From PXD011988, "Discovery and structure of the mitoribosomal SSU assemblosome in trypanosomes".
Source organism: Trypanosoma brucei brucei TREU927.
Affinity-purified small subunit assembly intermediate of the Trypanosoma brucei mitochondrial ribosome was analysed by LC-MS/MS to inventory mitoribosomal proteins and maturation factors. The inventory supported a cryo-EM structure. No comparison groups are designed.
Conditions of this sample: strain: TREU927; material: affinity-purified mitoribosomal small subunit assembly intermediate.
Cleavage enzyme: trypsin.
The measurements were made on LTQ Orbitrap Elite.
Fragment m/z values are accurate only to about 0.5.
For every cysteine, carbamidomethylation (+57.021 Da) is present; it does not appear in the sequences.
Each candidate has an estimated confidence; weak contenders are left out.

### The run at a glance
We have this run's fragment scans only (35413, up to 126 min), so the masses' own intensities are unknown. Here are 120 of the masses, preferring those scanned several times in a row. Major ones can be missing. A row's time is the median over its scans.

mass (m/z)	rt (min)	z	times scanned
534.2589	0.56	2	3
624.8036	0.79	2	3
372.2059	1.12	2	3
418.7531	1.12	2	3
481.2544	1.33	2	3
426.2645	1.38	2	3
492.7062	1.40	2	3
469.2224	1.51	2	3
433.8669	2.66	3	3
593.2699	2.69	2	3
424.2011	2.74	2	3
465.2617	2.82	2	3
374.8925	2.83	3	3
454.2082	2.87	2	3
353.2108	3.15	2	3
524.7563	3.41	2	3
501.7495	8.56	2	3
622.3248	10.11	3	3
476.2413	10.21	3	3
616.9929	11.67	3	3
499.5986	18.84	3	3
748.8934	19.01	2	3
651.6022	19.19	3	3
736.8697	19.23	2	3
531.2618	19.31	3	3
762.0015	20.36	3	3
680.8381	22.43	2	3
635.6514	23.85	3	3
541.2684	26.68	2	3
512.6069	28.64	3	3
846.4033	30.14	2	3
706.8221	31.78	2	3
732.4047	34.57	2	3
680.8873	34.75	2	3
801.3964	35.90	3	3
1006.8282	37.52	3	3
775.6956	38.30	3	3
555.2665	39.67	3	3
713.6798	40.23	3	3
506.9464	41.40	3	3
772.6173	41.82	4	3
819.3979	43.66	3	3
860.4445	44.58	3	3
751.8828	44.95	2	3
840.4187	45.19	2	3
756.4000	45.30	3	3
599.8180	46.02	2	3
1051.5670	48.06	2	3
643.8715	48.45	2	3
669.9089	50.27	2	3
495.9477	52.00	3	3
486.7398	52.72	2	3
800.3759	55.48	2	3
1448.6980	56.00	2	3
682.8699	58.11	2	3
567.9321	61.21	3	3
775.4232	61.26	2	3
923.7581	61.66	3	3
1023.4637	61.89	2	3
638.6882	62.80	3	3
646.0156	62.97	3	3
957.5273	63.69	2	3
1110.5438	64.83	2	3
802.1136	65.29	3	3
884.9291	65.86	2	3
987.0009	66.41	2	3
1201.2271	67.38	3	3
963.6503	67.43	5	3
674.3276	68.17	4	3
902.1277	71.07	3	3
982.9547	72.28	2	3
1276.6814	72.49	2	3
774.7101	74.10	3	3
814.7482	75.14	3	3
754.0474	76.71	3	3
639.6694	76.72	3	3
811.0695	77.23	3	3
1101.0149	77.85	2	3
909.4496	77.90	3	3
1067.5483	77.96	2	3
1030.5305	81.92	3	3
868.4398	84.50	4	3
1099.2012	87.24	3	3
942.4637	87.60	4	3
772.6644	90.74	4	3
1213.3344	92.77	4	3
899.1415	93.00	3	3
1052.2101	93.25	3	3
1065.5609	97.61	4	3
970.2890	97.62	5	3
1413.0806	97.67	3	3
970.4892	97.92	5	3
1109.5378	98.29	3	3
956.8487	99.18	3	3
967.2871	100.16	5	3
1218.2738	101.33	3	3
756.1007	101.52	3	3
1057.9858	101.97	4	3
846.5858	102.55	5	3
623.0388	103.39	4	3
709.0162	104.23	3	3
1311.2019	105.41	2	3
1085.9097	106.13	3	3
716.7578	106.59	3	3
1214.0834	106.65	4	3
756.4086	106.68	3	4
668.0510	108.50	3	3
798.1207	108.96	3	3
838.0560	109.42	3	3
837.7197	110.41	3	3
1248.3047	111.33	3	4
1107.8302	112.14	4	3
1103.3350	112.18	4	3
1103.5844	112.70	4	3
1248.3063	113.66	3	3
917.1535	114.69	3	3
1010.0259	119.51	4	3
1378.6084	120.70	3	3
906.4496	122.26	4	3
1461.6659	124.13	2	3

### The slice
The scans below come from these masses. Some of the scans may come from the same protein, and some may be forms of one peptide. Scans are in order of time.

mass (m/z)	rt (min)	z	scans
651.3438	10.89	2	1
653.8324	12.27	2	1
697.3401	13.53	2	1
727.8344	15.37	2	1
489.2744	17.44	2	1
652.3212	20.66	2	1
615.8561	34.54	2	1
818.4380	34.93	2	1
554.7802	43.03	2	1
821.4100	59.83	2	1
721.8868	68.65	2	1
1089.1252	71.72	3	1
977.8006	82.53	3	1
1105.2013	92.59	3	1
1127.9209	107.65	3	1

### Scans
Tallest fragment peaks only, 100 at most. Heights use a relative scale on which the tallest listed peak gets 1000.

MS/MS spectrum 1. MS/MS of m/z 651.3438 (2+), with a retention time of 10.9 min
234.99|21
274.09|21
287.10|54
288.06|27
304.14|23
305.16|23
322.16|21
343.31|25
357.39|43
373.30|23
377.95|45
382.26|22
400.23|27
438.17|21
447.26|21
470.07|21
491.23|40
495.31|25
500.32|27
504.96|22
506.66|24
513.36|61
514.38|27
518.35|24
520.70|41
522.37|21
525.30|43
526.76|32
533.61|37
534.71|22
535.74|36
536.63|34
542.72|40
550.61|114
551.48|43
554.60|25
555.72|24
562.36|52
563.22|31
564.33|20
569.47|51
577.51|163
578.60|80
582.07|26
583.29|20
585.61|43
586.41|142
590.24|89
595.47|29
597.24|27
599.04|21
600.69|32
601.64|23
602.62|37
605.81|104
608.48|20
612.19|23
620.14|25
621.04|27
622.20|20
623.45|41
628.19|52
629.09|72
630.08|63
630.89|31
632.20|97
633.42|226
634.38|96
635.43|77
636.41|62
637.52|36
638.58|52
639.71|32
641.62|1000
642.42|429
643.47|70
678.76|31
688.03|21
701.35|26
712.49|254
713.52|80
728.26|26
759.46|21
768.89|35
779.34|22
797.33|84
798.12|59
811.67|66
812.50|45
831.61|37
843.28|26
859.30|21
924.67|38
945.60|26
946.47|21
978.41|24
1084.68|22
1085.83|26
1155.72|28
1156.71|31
First choice: GCCLVAQRPIK (99%)
From: SET domain-containing protein (Tb04.2L9.370, Q581V5)
Ions assigned: 712.49 is y6 | 633.42 is a6 | 590.24 is b5 | 713.52 is y6 isotope | 513.36 is y4 | 357.39 is y3 | 491.23 is b4 | 924.67 is y8 | 514.38 is y4 isotope | 1084.68 is y9

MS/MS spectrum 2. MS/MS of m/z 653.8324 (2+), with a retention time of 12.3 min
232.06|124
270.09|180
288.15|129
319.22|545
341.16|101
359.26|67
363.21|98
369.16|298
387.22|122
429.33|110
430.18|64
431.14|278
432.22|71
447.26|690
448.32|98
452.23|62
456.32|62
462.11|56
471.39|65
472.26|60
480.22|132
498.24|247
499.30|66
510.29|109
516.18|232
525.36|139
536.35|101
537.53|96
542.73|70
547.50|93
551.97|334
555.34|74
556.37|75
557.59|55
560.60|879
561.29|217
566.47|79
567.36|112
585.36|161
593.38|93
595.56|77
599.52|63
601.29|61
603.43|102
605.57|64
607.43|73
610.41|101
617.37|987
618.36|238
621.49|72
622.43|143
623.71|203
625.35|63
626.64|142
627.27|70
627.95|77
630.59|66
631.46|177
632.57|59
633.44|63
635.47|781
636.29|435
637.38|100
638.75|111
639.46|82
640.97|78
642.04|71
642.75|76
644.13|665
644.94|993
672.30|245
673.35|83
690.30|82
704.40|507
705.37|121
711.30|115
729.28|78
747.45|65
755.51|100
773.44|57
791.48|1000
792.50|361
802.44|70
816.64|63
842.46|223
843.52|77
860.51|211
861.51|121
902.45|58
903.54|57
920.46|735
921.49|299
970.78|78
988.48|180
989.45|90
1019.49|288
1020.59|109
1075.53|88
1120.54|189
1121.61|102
First choice: SVTVESSGIQSGR (99%)
From: Uncharacterized protein (Tb08.25L8.40, Q57XH9)
Ions assigned: 791.48 is y8 | 644.94 is p-H2O++ | 617.37 is y6 | 920.46 is y9 | 447.26 is y4 | 319.22 is y3 | 704.40 is y7 | 792.50 is y8 isotope | 921.49 is y9 isotope | 369.16 is b4-H2O | 1019.49 is y10 | 498.24 is b5-H2O | 672.30 is b7-H2O | 618.36 is y6 isotope | 516.18 is b5 | 842.46 is b9-H2O | 860.51 is b9 | 1120.54 is y11 | 988.48 is b10 | 270.09 is b3-H2O | 585.36 is b6-H2O | 288.15 is b3 | 232.06 is y2 | 387.22 is b4 | 705.37 is y7 isotope | 861.51 is b9 isotope | 510.29 is y10++ | 1020.59 is y10 isotope | 603.43 is b6 | 1121.61 is y11 isotope | 610.41 is y12++ | 448.32 is y4 isotope | 989.45 is b10 isotope | 1075.53 is b11 | 673.35 is b7-H2O isotope | 690.30 is b7 | 729.28 is b8-H2O | 843.52 is b9-H2O isotope | 359.26 is a4 | 747.45 is b8 | 902.45 is y9-H2O | 773.44 is y8-H2O

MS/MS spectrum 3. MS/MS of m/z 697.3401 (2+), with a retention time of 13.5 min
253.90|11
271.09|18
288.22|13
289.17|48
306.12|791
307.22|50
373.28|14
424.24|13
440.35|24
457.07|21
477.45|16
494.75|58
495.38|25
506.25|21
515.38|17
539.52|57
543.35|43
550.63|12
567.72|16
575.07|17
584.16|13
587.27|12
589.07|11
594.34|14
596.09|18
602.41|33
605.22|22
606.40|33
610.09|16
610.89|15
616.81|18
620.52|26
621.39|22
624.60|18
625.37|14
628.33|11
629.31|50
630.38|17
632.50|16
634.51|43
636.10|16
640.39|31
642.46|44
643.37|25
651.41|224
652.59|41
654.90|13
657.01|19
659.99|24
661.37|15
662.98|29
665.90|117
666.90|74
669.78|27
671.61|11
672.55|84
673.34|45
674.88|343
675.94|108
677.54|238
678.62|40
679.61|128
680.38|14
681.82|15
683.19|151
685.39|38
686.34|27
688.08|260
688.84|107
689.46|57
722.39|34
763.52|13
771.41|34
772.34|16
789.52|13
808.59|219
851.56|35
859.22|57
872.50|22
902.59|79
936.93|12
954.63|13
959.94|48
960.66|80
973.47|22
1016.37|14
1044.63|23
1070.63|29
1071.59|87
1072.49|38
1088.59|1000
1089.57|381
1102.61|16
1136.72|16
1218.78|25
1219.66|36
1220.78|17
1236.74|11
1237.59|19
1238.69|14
First choice: RTVGEEVTTDMR (99%)
From: Microtubule-associated protein P320 (P21787)
Ions assigned: 1088.59 is b10 | 306.12 is y2 | 1089.57 is b10 isotope | 688.08 is p-H2O++ | 1071.59 is b10-NH3 | 672.55 is b6 | 289.17 is y2-NH3 | 543.35 is b5 | 1072.49 is b10-NH3 isotope | 851.56 is y7 | 722.39 is y6 | 771.41 is b7 | 606.40 is y5-NH3 | 1070.63 is b10-H2O | 973.47 is b9 | 872.50 is b8 | 772.34 is b7 isotope

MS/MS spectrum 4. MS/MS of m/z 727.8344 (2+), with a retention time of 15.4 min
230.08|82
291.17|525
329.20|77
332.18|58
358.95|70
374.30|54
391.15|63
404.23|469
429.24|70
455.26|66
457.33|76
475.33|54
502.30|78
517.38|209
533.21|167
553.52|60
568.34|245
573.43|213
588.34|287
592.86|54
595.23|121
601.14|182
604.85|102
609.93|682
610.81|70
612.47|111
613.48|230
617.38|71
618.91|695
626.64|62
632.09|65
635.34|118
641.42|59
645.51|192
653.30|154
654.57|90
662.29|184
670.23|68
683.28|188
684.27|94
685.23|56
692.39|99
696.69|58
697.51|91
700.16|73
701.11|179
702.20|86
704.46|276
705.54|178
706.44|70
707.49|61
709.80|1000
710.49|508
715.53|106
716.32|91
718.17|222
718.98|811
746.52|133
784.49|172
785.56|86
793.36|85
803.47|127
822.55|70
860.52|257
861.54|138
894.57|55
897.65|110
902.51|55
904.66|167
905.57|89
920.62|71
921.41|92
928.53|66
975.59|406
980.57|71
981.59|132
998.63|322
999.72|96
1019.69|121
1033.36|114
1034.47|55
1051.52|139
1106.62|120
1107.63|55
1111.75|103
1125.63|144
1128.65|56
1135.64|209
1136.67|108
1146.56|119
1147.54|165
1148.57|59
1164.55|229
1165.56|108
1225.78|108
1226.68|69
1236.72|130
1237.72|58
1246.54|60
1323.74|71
First choice: MSTCDNTQIIGSK (99%)
From: Uncharacterized protein (Tb08.25L8.40, Q57XH9)
Ions assigned: 718.98 is p-H2O++ | 618.91 is y11++ | 609.93 is y11-H2O++ | 291.17 is y3 | 404.23 is y4 | 975.59 is y9 | 860.52 is y8 | 568.34 is y10++ | 1164.55 is b10 | 517.38 is y5 | 1135.64 is y10 | 645.51 is y6 | 1147.54 is b10-NH3 | 1051.52 is b9 | 861.54 is y8 isotope | 746.52 is y7 | 1236.72 is y11 | 595.23 is b5 | 1146.56 is b10-H2O | 1033.36 is b9-H2O | 1165.56 is b10 isotope | 1136.67 is y10 isotope | 921.41 is b8-NH3 | 793.36 is b7-NH3 | 1323.74 is y12 | 1148.57 is b10-NH3 isotope | 1237.72 is y11 isotope

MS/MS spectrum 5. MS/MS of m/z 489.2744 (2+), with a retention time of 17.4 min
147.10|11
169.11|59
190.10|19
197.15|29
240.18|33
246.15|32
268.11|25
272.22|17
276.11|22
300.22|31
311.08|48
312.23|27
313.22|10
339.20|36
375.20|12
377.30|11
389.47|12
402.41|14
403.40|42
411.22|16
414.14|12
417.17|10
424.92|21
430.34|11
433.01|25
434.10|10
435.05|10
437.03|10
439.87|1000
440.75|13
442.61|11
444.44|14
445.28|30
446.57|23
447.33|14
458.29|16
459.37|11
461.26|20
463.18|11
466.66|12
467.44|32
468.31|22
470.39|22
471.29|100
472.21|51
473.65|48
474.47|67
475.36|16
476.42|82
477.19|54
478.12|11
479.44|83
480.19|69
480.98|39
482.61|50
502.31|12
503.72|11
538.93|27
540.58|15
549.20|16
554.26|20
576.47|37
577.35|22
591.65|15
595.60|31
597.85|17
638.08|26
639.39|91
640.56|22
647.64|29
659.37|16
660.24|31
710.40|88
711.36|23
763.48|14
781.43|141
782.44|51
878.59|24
First choice: VPAAYSLTR (99%)
From: SET domain-containing protein (Tb04.2L9.370, Q581V5)
Ions assigned: 439.87 is y8++ | 781.43 is y7 | 639.39 is y5 | 710.40 is y6 | 476.42 is y4 | 169.11 is a2 | 782.44 is y7 isotope | 339.20 is b4 | 240.18 is a3 | 197.15 is b2 | 268.11 is b3 | 878.59 is y8 | 711.36 is y6 isotope | 640.56 is y5 isotope | 276.11 is y2

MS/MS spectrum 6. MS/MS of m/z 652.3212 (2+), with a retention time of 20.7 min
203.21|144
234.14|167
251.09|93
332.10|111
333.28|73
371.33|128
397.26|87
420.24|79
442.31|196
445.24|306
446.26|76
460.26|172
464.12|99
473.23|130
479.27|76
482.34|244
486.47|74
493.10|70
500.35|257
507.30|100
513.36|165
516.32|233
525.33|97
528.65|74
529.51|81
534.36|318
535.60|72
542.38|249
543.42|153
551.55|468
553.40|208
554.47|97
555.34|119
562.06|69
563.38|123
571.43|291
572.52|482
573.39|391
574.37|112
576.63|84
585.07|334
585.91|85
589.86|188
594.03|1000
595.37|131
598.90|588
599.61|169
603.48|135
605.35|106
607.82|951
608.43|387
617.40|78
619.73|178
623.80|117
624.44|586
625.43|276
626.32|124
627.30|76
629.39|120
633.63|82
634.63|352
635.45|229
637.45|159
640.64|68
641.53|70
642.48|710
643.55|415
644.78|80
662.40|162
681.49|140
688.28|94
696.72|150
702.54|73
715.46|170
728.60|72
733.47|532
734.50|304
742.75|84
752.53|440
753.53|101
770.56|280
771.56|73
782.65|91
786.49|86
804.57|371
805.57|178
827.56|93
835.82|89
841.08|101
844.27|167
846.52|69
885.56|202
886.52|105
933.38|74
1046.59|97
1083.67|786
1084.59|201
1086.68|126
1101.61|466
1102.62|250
First choice: EKLEAAGADTDLA (99%)
From: Uncharacterized protein (Tb11.02.0445, Q386L8)
Ions assigned: 642.48 is b6 | 624.44 is b6-H2O | 733.47 is y8 | 551.55 is b11++ | 1101.61 is b11 | 752.53 is b8-H2O | 804.57 is y9 | 534.36 is y5 | 734.50 is y8 isotope | 571.43 is b5 | 770.56 is b8 | 500.35 is b4 | 1102.62 is b11 isotope | 482.34 is b4-H2O | 516.32 is y5-H2O | 553.40 is b5-H2O | 885.56 is b9 | 805.57 is y9 isotope | 715.46 is y8-H2O | 662.40 is y7 | 203.21 is y2 | 681.49 is b7-H2O | 371.33 is b3 | 605.35 is y6 | 886.52 is b9 isotope | 1046.59 is y11 | 786.49 is y9-H2O | 771.56 is b8 isotope

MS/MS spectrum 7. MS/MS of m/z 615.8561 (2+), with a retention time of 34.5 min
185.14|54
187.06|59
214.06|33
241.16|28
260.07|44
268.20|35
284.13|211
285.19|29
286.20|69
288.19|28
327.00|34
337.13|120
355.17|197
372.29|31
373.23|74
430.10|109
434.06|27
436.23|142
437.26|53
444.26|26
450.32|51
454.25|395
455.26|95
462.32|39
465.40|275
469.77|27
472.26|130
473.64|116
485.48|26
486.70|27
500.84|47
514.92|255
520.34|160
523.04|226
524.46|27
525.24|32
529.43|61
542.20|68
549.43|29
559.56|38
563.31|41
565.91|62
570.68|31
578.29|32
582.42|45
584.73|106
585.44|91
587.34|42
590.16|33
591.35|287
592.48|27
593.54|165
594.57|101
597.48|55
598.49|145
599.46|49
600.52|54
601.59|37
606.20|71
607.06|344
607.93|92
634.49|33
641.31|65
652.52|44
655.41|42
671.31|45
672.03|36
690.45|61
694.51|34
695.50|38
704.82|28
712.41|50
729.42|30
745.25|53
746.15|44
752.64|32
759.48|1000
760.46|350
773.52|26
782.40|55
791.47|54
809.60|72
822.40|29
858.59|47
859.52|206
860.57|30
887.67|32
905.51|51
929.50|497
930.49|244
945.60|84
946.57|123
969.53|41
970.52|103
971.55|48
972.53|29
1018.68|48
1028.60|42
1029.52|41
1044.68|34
First choice: SVVSVPLSSSLR (95%)
From: Uncharacterized protein (Tb08.25L8.40, Q57XH9)
Ions assigned: 759.48 is y7 | 454.25 is b5-H2O | 760.46 is y7 isotope | 607.06 is p-H2O++ | 523.04 is y10++ | 355.17 is b4-H2O | 472.26 is b5 | 473.64 is y9++ | 430.10 is y8++ | 455.26 is b5-H2O isotope | 945.60 is y9 | 373.23 is b4 | 286.20 is b3 | 187.06 is b2 | 858.59 is y8 | 462.32 is y4 | 268.20 is b3-H2O | 1044.68 is y10 | 549.43 is y5 | 288.19 is y2

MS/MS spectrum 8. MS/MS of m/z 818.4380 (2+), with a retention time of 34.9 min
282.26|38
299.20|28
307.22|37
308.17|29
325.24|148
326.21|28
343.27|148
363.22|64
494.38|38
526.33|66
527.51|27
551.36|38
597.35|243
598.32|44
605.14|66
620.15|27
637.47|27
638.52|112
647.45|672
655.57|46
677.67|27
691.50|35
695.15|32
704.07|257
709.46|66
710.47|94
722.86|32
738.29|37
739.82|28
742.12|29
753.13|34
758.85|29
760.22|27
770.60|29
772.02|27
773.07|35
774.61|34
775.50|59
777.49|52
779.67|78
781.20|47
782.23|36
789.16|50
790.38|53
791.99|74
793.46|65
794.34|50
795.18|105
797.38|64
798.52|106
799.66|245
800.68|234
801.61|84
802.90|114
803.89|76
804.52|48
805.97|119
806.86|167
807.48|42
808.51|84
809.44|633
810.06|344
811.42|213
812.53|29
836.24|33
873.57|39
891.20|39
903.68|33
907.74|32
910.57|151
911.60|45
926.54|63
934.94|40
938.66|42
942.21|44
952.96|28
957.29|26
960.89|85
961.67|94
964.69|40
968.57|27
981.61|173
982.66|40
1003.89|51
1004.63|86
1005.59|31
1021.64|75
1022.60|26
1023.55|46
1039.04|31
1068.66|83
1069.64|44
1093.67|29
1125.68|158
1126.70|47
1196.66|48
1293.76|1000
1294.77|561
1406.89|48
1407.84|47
First choice: QTIPAGSAVTIAYSTR (99%)
From: SET domain-containing protein (Tb04.2L9.370, Q581V5)
Ions assigned: 1293.76 is y13 | 647.45 is y13++ | 809.44 is p-H2O++ | 1294.77 is y13 isotope | 704.07 is y14++ | 597.35 is y5 | 811.42 is y7 | 981.61 is y9 | 1125.68 is y11 | 910.57 is y8 | 325.24 is b3-H2O | 343.27 is b3 | 638.52 is b7-NH3 or y13-H2O++ | 710.47 is y6 | 808.51 is b9-NH3 | 1068.66 is y10 | 1021.64 is b11-H2O | 709.46 is b8-NH3 | 526.33 is y4 | 793.46 is y7-H2O | 363.22 is y3 | 926.54 is b10 | 1196.66 is y12 | 1406.89 is y14 | 1126.70 is y11 isotope | 1407.84 is y14 isotope | 911.60 is y8 isotope | 1069.64 is y10 isotope | 598.32 is y5 isotope | 807.48 is b9-H2O | 982.66 is y9 isotope | 551.36 is b6-NH3 | 494.38 is b5-NH3 | 1093.67 is b12-NH3 | 812.53 is y7 isotope | 637.47 is b7-H2O | 527.51 is y4 isotope

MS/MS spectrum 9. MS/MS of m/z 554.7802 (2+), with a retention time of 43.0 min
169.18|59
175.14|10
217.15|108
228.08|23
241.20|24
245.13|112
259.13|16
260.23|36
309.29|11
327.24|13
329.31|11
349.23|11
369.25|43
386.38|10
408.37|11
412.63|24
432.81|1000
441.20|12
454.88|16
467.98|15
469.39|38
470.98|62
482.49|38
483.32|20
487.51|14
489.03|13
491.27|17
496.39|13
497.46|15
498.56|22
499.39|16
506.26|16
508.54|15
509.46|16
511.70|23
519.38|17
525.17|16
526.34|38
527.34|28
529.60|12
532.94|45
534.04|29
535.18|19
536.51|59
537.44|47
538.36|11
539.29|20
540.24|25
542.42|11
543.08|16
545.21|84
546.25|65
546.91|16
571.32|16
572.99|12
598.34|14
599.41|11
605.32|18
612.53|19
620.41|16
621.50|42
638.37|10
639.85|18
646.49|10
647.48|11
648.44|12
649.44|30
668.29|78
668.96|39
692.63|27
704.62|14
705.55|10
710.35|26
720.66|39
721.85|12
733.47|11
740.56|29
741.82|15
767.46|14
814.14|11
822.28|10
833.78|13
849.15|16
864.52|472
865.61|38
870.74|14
First choice: IMPFMNDIK (95%)
From: Uncharacterized protein (Tb11.02.0445, Q386L8)
Ions assigned: 432.81 is y7++ | 864.52 is y7 | 245.13 is b2 | 217.15 is a2 | 865.61 is y7 isotope | 260.23 is y2

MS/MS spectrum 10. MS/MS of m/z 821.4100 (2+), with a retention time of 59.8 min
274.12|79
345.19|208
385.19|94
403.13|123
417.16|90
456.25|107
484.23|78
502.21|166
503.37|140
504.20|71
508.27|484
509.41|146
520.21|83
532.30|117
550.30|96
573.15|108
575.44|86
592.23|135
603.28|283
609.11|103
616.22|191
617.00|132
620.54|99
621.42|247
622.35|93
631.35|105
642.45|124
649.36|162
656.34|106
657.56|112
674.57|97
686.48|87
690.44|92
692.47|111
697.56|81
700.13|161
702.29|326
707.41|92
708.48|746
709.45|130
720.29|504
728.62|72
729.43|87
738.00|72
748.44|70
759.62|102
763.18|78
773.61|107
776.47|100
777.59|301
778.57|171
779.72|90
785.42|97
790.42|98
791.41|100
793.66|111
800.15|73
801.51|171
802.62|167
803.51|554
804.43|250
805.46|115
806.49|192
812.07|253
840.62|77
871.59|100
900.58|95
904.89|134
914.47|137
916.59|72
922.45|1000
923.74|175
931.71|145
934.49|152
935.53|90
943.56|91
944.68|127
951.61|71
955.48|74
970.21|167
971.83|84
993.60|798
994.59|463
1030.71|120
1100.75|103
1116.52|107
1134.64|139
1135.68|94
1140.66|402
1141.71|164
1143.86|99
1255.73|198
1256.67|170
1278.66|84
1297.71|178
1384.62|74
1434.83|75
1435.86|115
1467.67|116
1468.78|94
First choice: VSAEDFAVDSLYAVR (99%)
From: Uncharacterized protein (Tb08.25L8.40, Q57XH9)
Ions assigned: 922.45 is y8 | 993.60 is y9 | 708.48 is y6 | 720.29 is b7 | 508.27 is y4 | 994.59 is y9 isotope | 1140.66 is y10 | 702.29 is b7-H2O | 621.42 is y5 | 345.19 is y3 | 1255.73 is y11 | 806.49 is y7-NH3 | 1297.71 is b12 | 801.51 is b8-H2O | 1256.67 is y11 isotope | 502.21 is b5 | 1141.71 is y10 isotope | 649.36 is b6 | 934.49 is b9 | 509.41 is y4 isotope | 1134.64 is b11 | 709.45 is y6 isotope | 1467.67 is b14 | 1116.52 is b11-H2O | 631.35 is b6-H2O | 1135.68 is b11 isotope | 1468.78 is b14 isotope | 622.35 is y5 isotope | 690.44 is y6-H2O | 935.53 is b9 isotope | 274.12 is y2 | 484.23 is b5-H2O | 763.18 is y14-H2O++ | 1384.62 is y12 | 728.62 is y13++ | 916.59 is b9-H2O

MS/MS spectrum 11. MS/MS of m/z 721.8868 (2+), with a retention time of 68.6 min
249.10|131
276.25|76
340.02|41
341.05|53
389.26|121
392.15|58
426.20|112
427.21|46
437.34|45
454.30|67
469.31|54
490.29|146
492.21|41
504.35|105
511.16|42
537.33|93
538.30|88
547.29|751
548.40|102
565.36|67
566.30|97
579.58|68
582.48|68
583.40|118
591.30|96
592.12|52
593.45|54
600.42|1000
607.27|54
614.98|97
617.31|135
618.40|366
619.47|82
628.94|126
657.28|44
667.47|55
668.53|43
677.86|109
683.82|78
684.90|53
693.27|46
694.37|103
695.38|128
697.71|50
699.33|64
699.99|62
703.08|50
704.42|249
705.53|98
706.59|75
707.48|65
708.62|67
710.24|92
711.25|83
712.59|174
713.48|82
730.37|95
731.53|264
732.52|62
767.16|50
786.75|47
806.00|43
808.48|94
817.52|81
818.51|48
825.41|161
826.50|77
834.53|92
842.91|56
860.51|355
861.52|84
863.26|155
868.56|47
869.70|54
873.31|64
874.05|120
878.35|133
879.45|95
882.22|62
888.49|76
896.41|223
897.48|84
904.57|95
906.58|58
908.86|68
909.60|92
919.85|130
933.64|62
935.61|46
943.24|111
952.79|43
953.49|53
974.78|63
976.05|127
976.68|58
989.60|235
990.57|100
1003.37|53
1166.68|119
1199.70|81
First choice: WGPLEELAGTLTR (99%)
From: SET domain-containing protein (Tb04.2L9.370, Q581V5)
Ions assigned: 600.42 is y11++ | 547.29 is y5 | 618.40 is y6 | 860.51 is y8 | 731.53 is y7 | 989.60 is y9 | 896.41 is b8 | 825.41 is b7 | 490.29 is y4 | 878.35 is b8-H2O | 628.94 is y12++ | 389.26 is y3 | 583.40 is b5 | 426.20 is a4 | 694.37 is b6-H2O | 548.40 is y5 isotope | 990.57 is y9 isotope | 879.45 is b8-H2O isotope | 861.52 is y8 isotope | 897.48 is b8 isotope | 619.47 is y6 isotope | 1199.70 is y11 | 826.50 is b7 isotope | 276.25 is y2 | 454.30 is b4 | 565.36 is b5-H2O | 732.52 is y7 isotope | 341.05 is b3 | 953.49 is b9 | 935.61 is b9-H2O

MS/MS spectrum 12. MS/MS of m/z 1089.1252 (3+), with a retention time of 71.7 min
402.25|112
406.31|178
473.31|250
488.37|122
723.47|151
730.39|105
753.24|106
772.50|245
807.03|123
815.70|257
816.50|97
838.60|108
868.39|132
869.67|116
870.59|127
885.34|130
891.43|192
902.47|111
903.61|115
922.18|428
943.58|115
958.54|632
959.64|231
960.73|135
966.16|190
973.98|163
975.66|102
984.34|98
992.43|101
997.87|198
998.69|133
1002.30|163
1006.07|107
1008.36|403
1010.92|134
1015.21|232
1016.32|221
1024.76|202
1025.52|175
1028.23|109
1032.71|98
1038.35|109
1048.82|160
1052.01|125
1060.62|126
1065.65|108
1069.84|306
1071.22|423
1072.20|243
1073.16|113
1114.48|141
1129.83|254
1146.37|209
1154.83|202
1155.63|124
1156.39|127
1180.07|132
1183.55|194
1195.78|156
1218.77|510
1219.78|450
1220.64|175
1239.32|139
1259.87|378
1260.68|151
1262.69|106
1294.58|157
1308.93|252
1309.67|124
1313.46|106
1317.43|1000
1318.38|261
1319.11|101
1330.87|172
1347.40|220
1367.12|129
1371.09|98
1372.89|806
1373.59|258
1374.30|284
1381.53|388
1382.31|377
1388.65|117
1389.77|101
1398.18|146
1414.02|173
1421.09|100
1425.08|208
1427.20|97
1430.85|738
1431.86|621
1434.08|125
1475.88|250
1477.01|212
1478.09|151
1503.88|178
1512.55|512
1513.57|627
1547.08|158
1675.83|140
First choice: NQYVQDCTDLWDDDGTVMEGEEAVANLR with a sodium ion in place of a proton (+21.982 Da) (unlocalised) (90%)
From: Uncharacterized protein (Tb11.02.0445, Q386L8)
Ions assigned: 1317.43 is y23++ or y12 | 1430.85 is y25++ | 958.54 is y9 | 1512.55 is y26++ | 1218.77 is y11 | 1219.78 is y11 isotope | 922.18 is y17++ | 1071.22 is y19++ | 1381.53 is y24++ | 1259.87 is y22++ | 473.31 is y4 | 1475.88 is y14 | 772.50 is y7 | 1015.21 is y18++ | 959.64 is y9 isotope | 1477.01 is y14 isotope | 1154.83 is b19++ | 1024.76 is b17++ | 406.31 is b3 | 807.03 is y15++ | 402.25 is y3 | 730.39 is b6-H2O | 992.43 is b8-NH3

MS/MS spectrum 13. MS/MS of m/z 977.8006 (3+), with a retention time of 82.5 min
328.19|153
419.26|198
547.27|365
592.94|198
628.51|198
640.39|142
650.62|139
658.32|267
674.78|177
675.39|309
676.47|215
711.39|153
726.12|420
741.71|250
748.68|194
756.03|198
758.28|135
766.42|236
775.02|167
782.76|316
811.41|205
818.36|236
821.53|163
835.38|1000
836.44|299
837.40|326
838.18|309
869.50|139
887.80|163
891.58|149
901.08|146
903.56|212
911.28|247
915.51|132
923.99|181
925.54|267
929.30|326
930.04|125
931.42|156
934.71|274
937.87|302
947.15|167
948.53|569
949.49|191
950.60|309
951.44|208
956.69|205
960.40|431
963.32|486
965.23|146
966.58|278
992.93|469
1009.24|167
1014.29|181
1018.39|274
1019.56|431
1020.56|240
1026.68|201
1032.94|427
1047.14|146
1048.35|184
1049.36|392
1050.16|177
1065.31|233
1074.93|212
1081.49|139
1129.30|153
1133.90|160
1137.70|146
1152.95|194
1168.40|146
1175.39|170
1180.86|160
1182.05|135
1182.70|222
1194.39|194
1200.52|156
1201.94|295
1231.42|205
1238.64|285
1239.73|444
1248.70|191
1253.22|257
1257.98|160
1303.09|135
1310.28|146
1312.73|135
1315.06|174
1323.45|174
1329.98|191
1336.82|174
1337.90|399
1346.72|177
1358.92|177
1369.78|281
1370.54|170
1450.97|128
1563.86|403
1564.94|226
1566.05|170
First choice: YYTGPTTPLEDVLLGEYALCQQDER (90%)
From: Uncharacterized protein (Tb08.25L8.40, Q57XH9)
Ions assigned: 835.38 is y6 | 948.53 is y7 | 992.93 is b18++ | 1019.56 is y8 | 726.12 is b13++ | 1563.86 is b14 | 1049.36 is b19++ | 547.27 is y4 | 782.76 is b14++ | 675.39 is y5 | 836.44 is y6 isotope | 1238.64 is b11 | 966.58 is a9 | 658.32 is y5-NH3 | 741.71 is y12++ | 1020.56 is y8 isotope | 766.42 is b7-H2O | 818.36 is y6-NH3 | 1564.94 is b14 isotope | 1182.70 is y9 | 1074.93 is y18++ | 419.26 is y3 | 949.49 is y7 isotope | 1129.30 is b20++

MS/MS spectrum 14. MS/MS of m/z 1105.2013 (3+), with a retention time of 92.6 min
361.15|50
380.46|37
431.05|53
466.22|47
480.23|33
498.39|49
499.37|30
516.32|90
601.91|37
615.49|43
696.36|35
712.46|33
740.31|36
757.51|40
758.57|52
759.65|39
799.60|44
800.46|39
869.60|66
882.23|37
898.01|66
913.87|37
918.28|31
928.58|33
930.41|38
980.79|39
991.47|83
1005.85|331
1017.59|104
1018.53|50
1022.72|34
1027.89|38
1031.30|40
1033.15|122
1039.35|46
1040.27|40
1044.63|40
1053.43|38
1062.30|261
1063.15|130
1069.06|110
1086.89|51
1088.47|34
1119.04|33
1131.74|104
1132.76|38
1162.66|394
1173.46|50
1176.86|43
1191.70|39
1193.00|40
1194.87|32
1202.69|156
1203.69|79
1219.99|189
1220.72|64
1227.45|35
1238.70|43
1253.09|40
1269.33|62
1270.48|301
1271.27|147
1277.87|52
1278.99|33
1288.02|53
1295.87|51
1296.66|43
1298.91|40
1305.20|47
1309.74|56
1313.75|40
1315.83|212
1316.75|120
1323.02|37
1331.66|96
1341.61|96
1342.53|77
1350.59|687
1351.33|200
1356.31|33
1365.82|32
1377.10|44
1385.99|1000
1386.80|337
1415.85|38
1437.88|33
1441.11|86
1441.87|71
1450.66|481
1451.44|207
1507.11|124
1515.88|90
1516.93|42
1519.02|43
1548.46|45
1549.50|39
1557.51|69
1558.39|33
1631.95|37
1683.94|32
First choice: ISTLEACTDSILSEYDTVIANSMSTLHVDK (99%)
From: Uncharacterized protein (Tb08.25L8.40, Q57XH9)
Ions assigned: 1385.99 is y25++ | 1350.59 is y24++ | 1450.66 is y26++ | 1005.85 is y18++ | 1270.48 is y23++ | 1062.30 is y19++ | 1315.83 is y12 | 1219.99 is y22++ | 1202.69 is y11 | 1507.11 is y27++ | 1316.75 is y12 isotope | 1131.74 is y10 | 1017.59 is y9 | 1341.61 is y24-NH3++ or y24-H2O++ | 516.32 is a5 | 1515.88 is y14 | 991.47 is b9 | 1203.69 is y11 isotope | 1557.51 is y28++ | 1018.53 is y9 isotope | 498.39 is y4 | 799.60 is y7 | 615.49 is b6 | 1516.93 is y14 isotope | 757.51 is b7-H2O | 1191.70 is b11 | 1132.76 is y10 isotope | 601.91 is y11++ | 712.46 is y6 | 1683.94 is b15

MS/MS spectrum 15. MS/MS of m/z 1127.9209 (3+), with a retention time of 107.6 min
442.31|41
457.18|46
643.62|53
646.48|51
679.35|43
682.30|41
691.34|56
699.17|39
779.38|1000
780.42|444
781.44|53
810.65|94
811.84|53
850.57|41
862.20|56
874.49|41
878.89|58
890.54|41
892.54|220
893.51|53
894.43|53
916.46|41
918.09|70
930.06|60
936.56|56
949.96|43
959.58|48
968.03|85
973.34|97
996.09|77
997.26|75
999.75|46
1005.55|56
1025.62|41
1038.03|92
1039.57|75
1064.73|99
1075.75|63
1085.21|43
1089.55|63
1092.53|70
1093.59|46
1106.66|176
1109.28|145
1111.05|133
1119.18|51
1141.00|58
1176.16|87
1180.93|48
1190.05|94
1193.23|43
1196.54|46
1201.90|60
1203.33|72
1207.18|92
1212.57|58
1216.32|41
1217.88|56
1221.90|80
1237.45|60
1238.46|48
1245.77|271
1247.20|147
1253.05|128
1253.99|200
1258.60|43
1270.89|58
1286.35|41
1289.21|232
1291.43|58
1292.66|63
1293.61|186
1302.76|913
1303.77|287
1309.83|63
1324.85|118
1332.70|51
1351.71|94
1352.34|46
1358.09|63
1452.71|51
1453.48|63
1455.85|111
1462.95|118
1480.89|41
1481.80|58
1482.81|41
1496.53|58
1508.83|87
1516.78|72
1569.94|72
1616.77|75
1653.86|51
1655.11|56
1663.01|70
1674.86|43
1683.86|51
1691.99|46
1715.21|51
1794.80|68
First choice: GRDVLLGVPGVLYLMDDLYAESLLPGFSTDR (90%)
From: Uncharacterized protein (Tb08.25L8.40, Q57XH9)
Ions assigned: 779.38 is y7 | 780.42 is y7 isotope | 1245.77 is b23++ | 892.54 is y8 | 1109.28 is y30+++ | 1455.85 is y13 | 810.65 is b8 | 1092.53 is y10 | 1663.01 is y30++ | 1292.66 is y12 | 1496.53 is b28++ | 1005.55 is y9 | 811.84 is b8 isotope | 893.51 is y8 isotope | 1683.86 is y15 | 1093.59 is y10 isotope | 682.30 is y6 | 874.49 is y8-H2O

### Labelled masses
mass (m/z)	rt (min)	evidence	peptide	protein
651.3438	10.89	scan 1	GCCLVAQRPIK	Tb04.2L9.370
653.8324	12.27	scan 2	SVTVESSGIQSGR	Tb08.25L8.40
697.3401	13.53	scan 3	RTVGEEVTTDMR	Microtubule-associated protein P320 (P21787)
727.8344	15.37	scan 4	MSTCDNTQIIGSK	Tb08.25L8.40
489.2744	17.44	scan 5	VPAAYSLTR	Tb04.2L9.370
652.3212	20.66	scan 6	EKLEAAGADTDLA	Uncharacterized protein (Q386L8)
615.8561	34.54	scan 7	SVVSVPLSSSLR	Tb08.25L8.40
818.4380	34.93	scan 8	QTIPAGSAVTIAYSTR	Tb04.2L9.370
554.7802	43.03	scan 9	IMPFMNDIK	Uncharacterized protein (Q386L8)
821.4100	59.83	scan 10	VSAEDFAVDSLYAVR	Tb08.25L8.40
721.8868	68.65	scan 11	WGPLEELAGTLTR	Tb04.2L9.370
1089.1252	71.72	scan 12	NQYVQDCTDLWDDDGTVMEGEEAVANLR with a sodium ion in place of a proton (+21.982 Da) (unlocalised)	Uncharacterized protein (Q386L8)
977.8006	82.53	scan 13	YYTGPTTPLEDVLLGEYALCQQDER	Tb08.25L8.40
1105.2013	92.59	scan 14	ISTLEACTDSILSEYDTVIANSMSTLHVDK	Tb08.25L8.40
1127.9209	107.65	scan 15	GRDVLLGVPGVLYLMDDLYAESLLPGFSTDR	Tb08.25L8.40

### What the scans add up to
- Scans 1, 5, 8 and 11: 4 peptides of SET domain-containing protein (Tb04.2L9.370, Q581V5). These scans cover residues 33-41, 63-73, 104-116 and 279-294 of its 334 residues.
- Scans 2, 4, 7, 10, 13, 14 and 15: 7 peptides of Uncharacterized protein (Tb08.25L8.40, Q57XH9). These scans cover residues 88-100, 906-920, 964-988, 1113-1125, 1128-1157, 1610-1640 and 1688-1699 of its 2194 residues.
- Scans 6, 9 and 12: 3 peptides of Uncharacterized protein (Tb11.02.0445, Q386L8). These scans cover residues 67-94 and 100-121 of its 121 residues.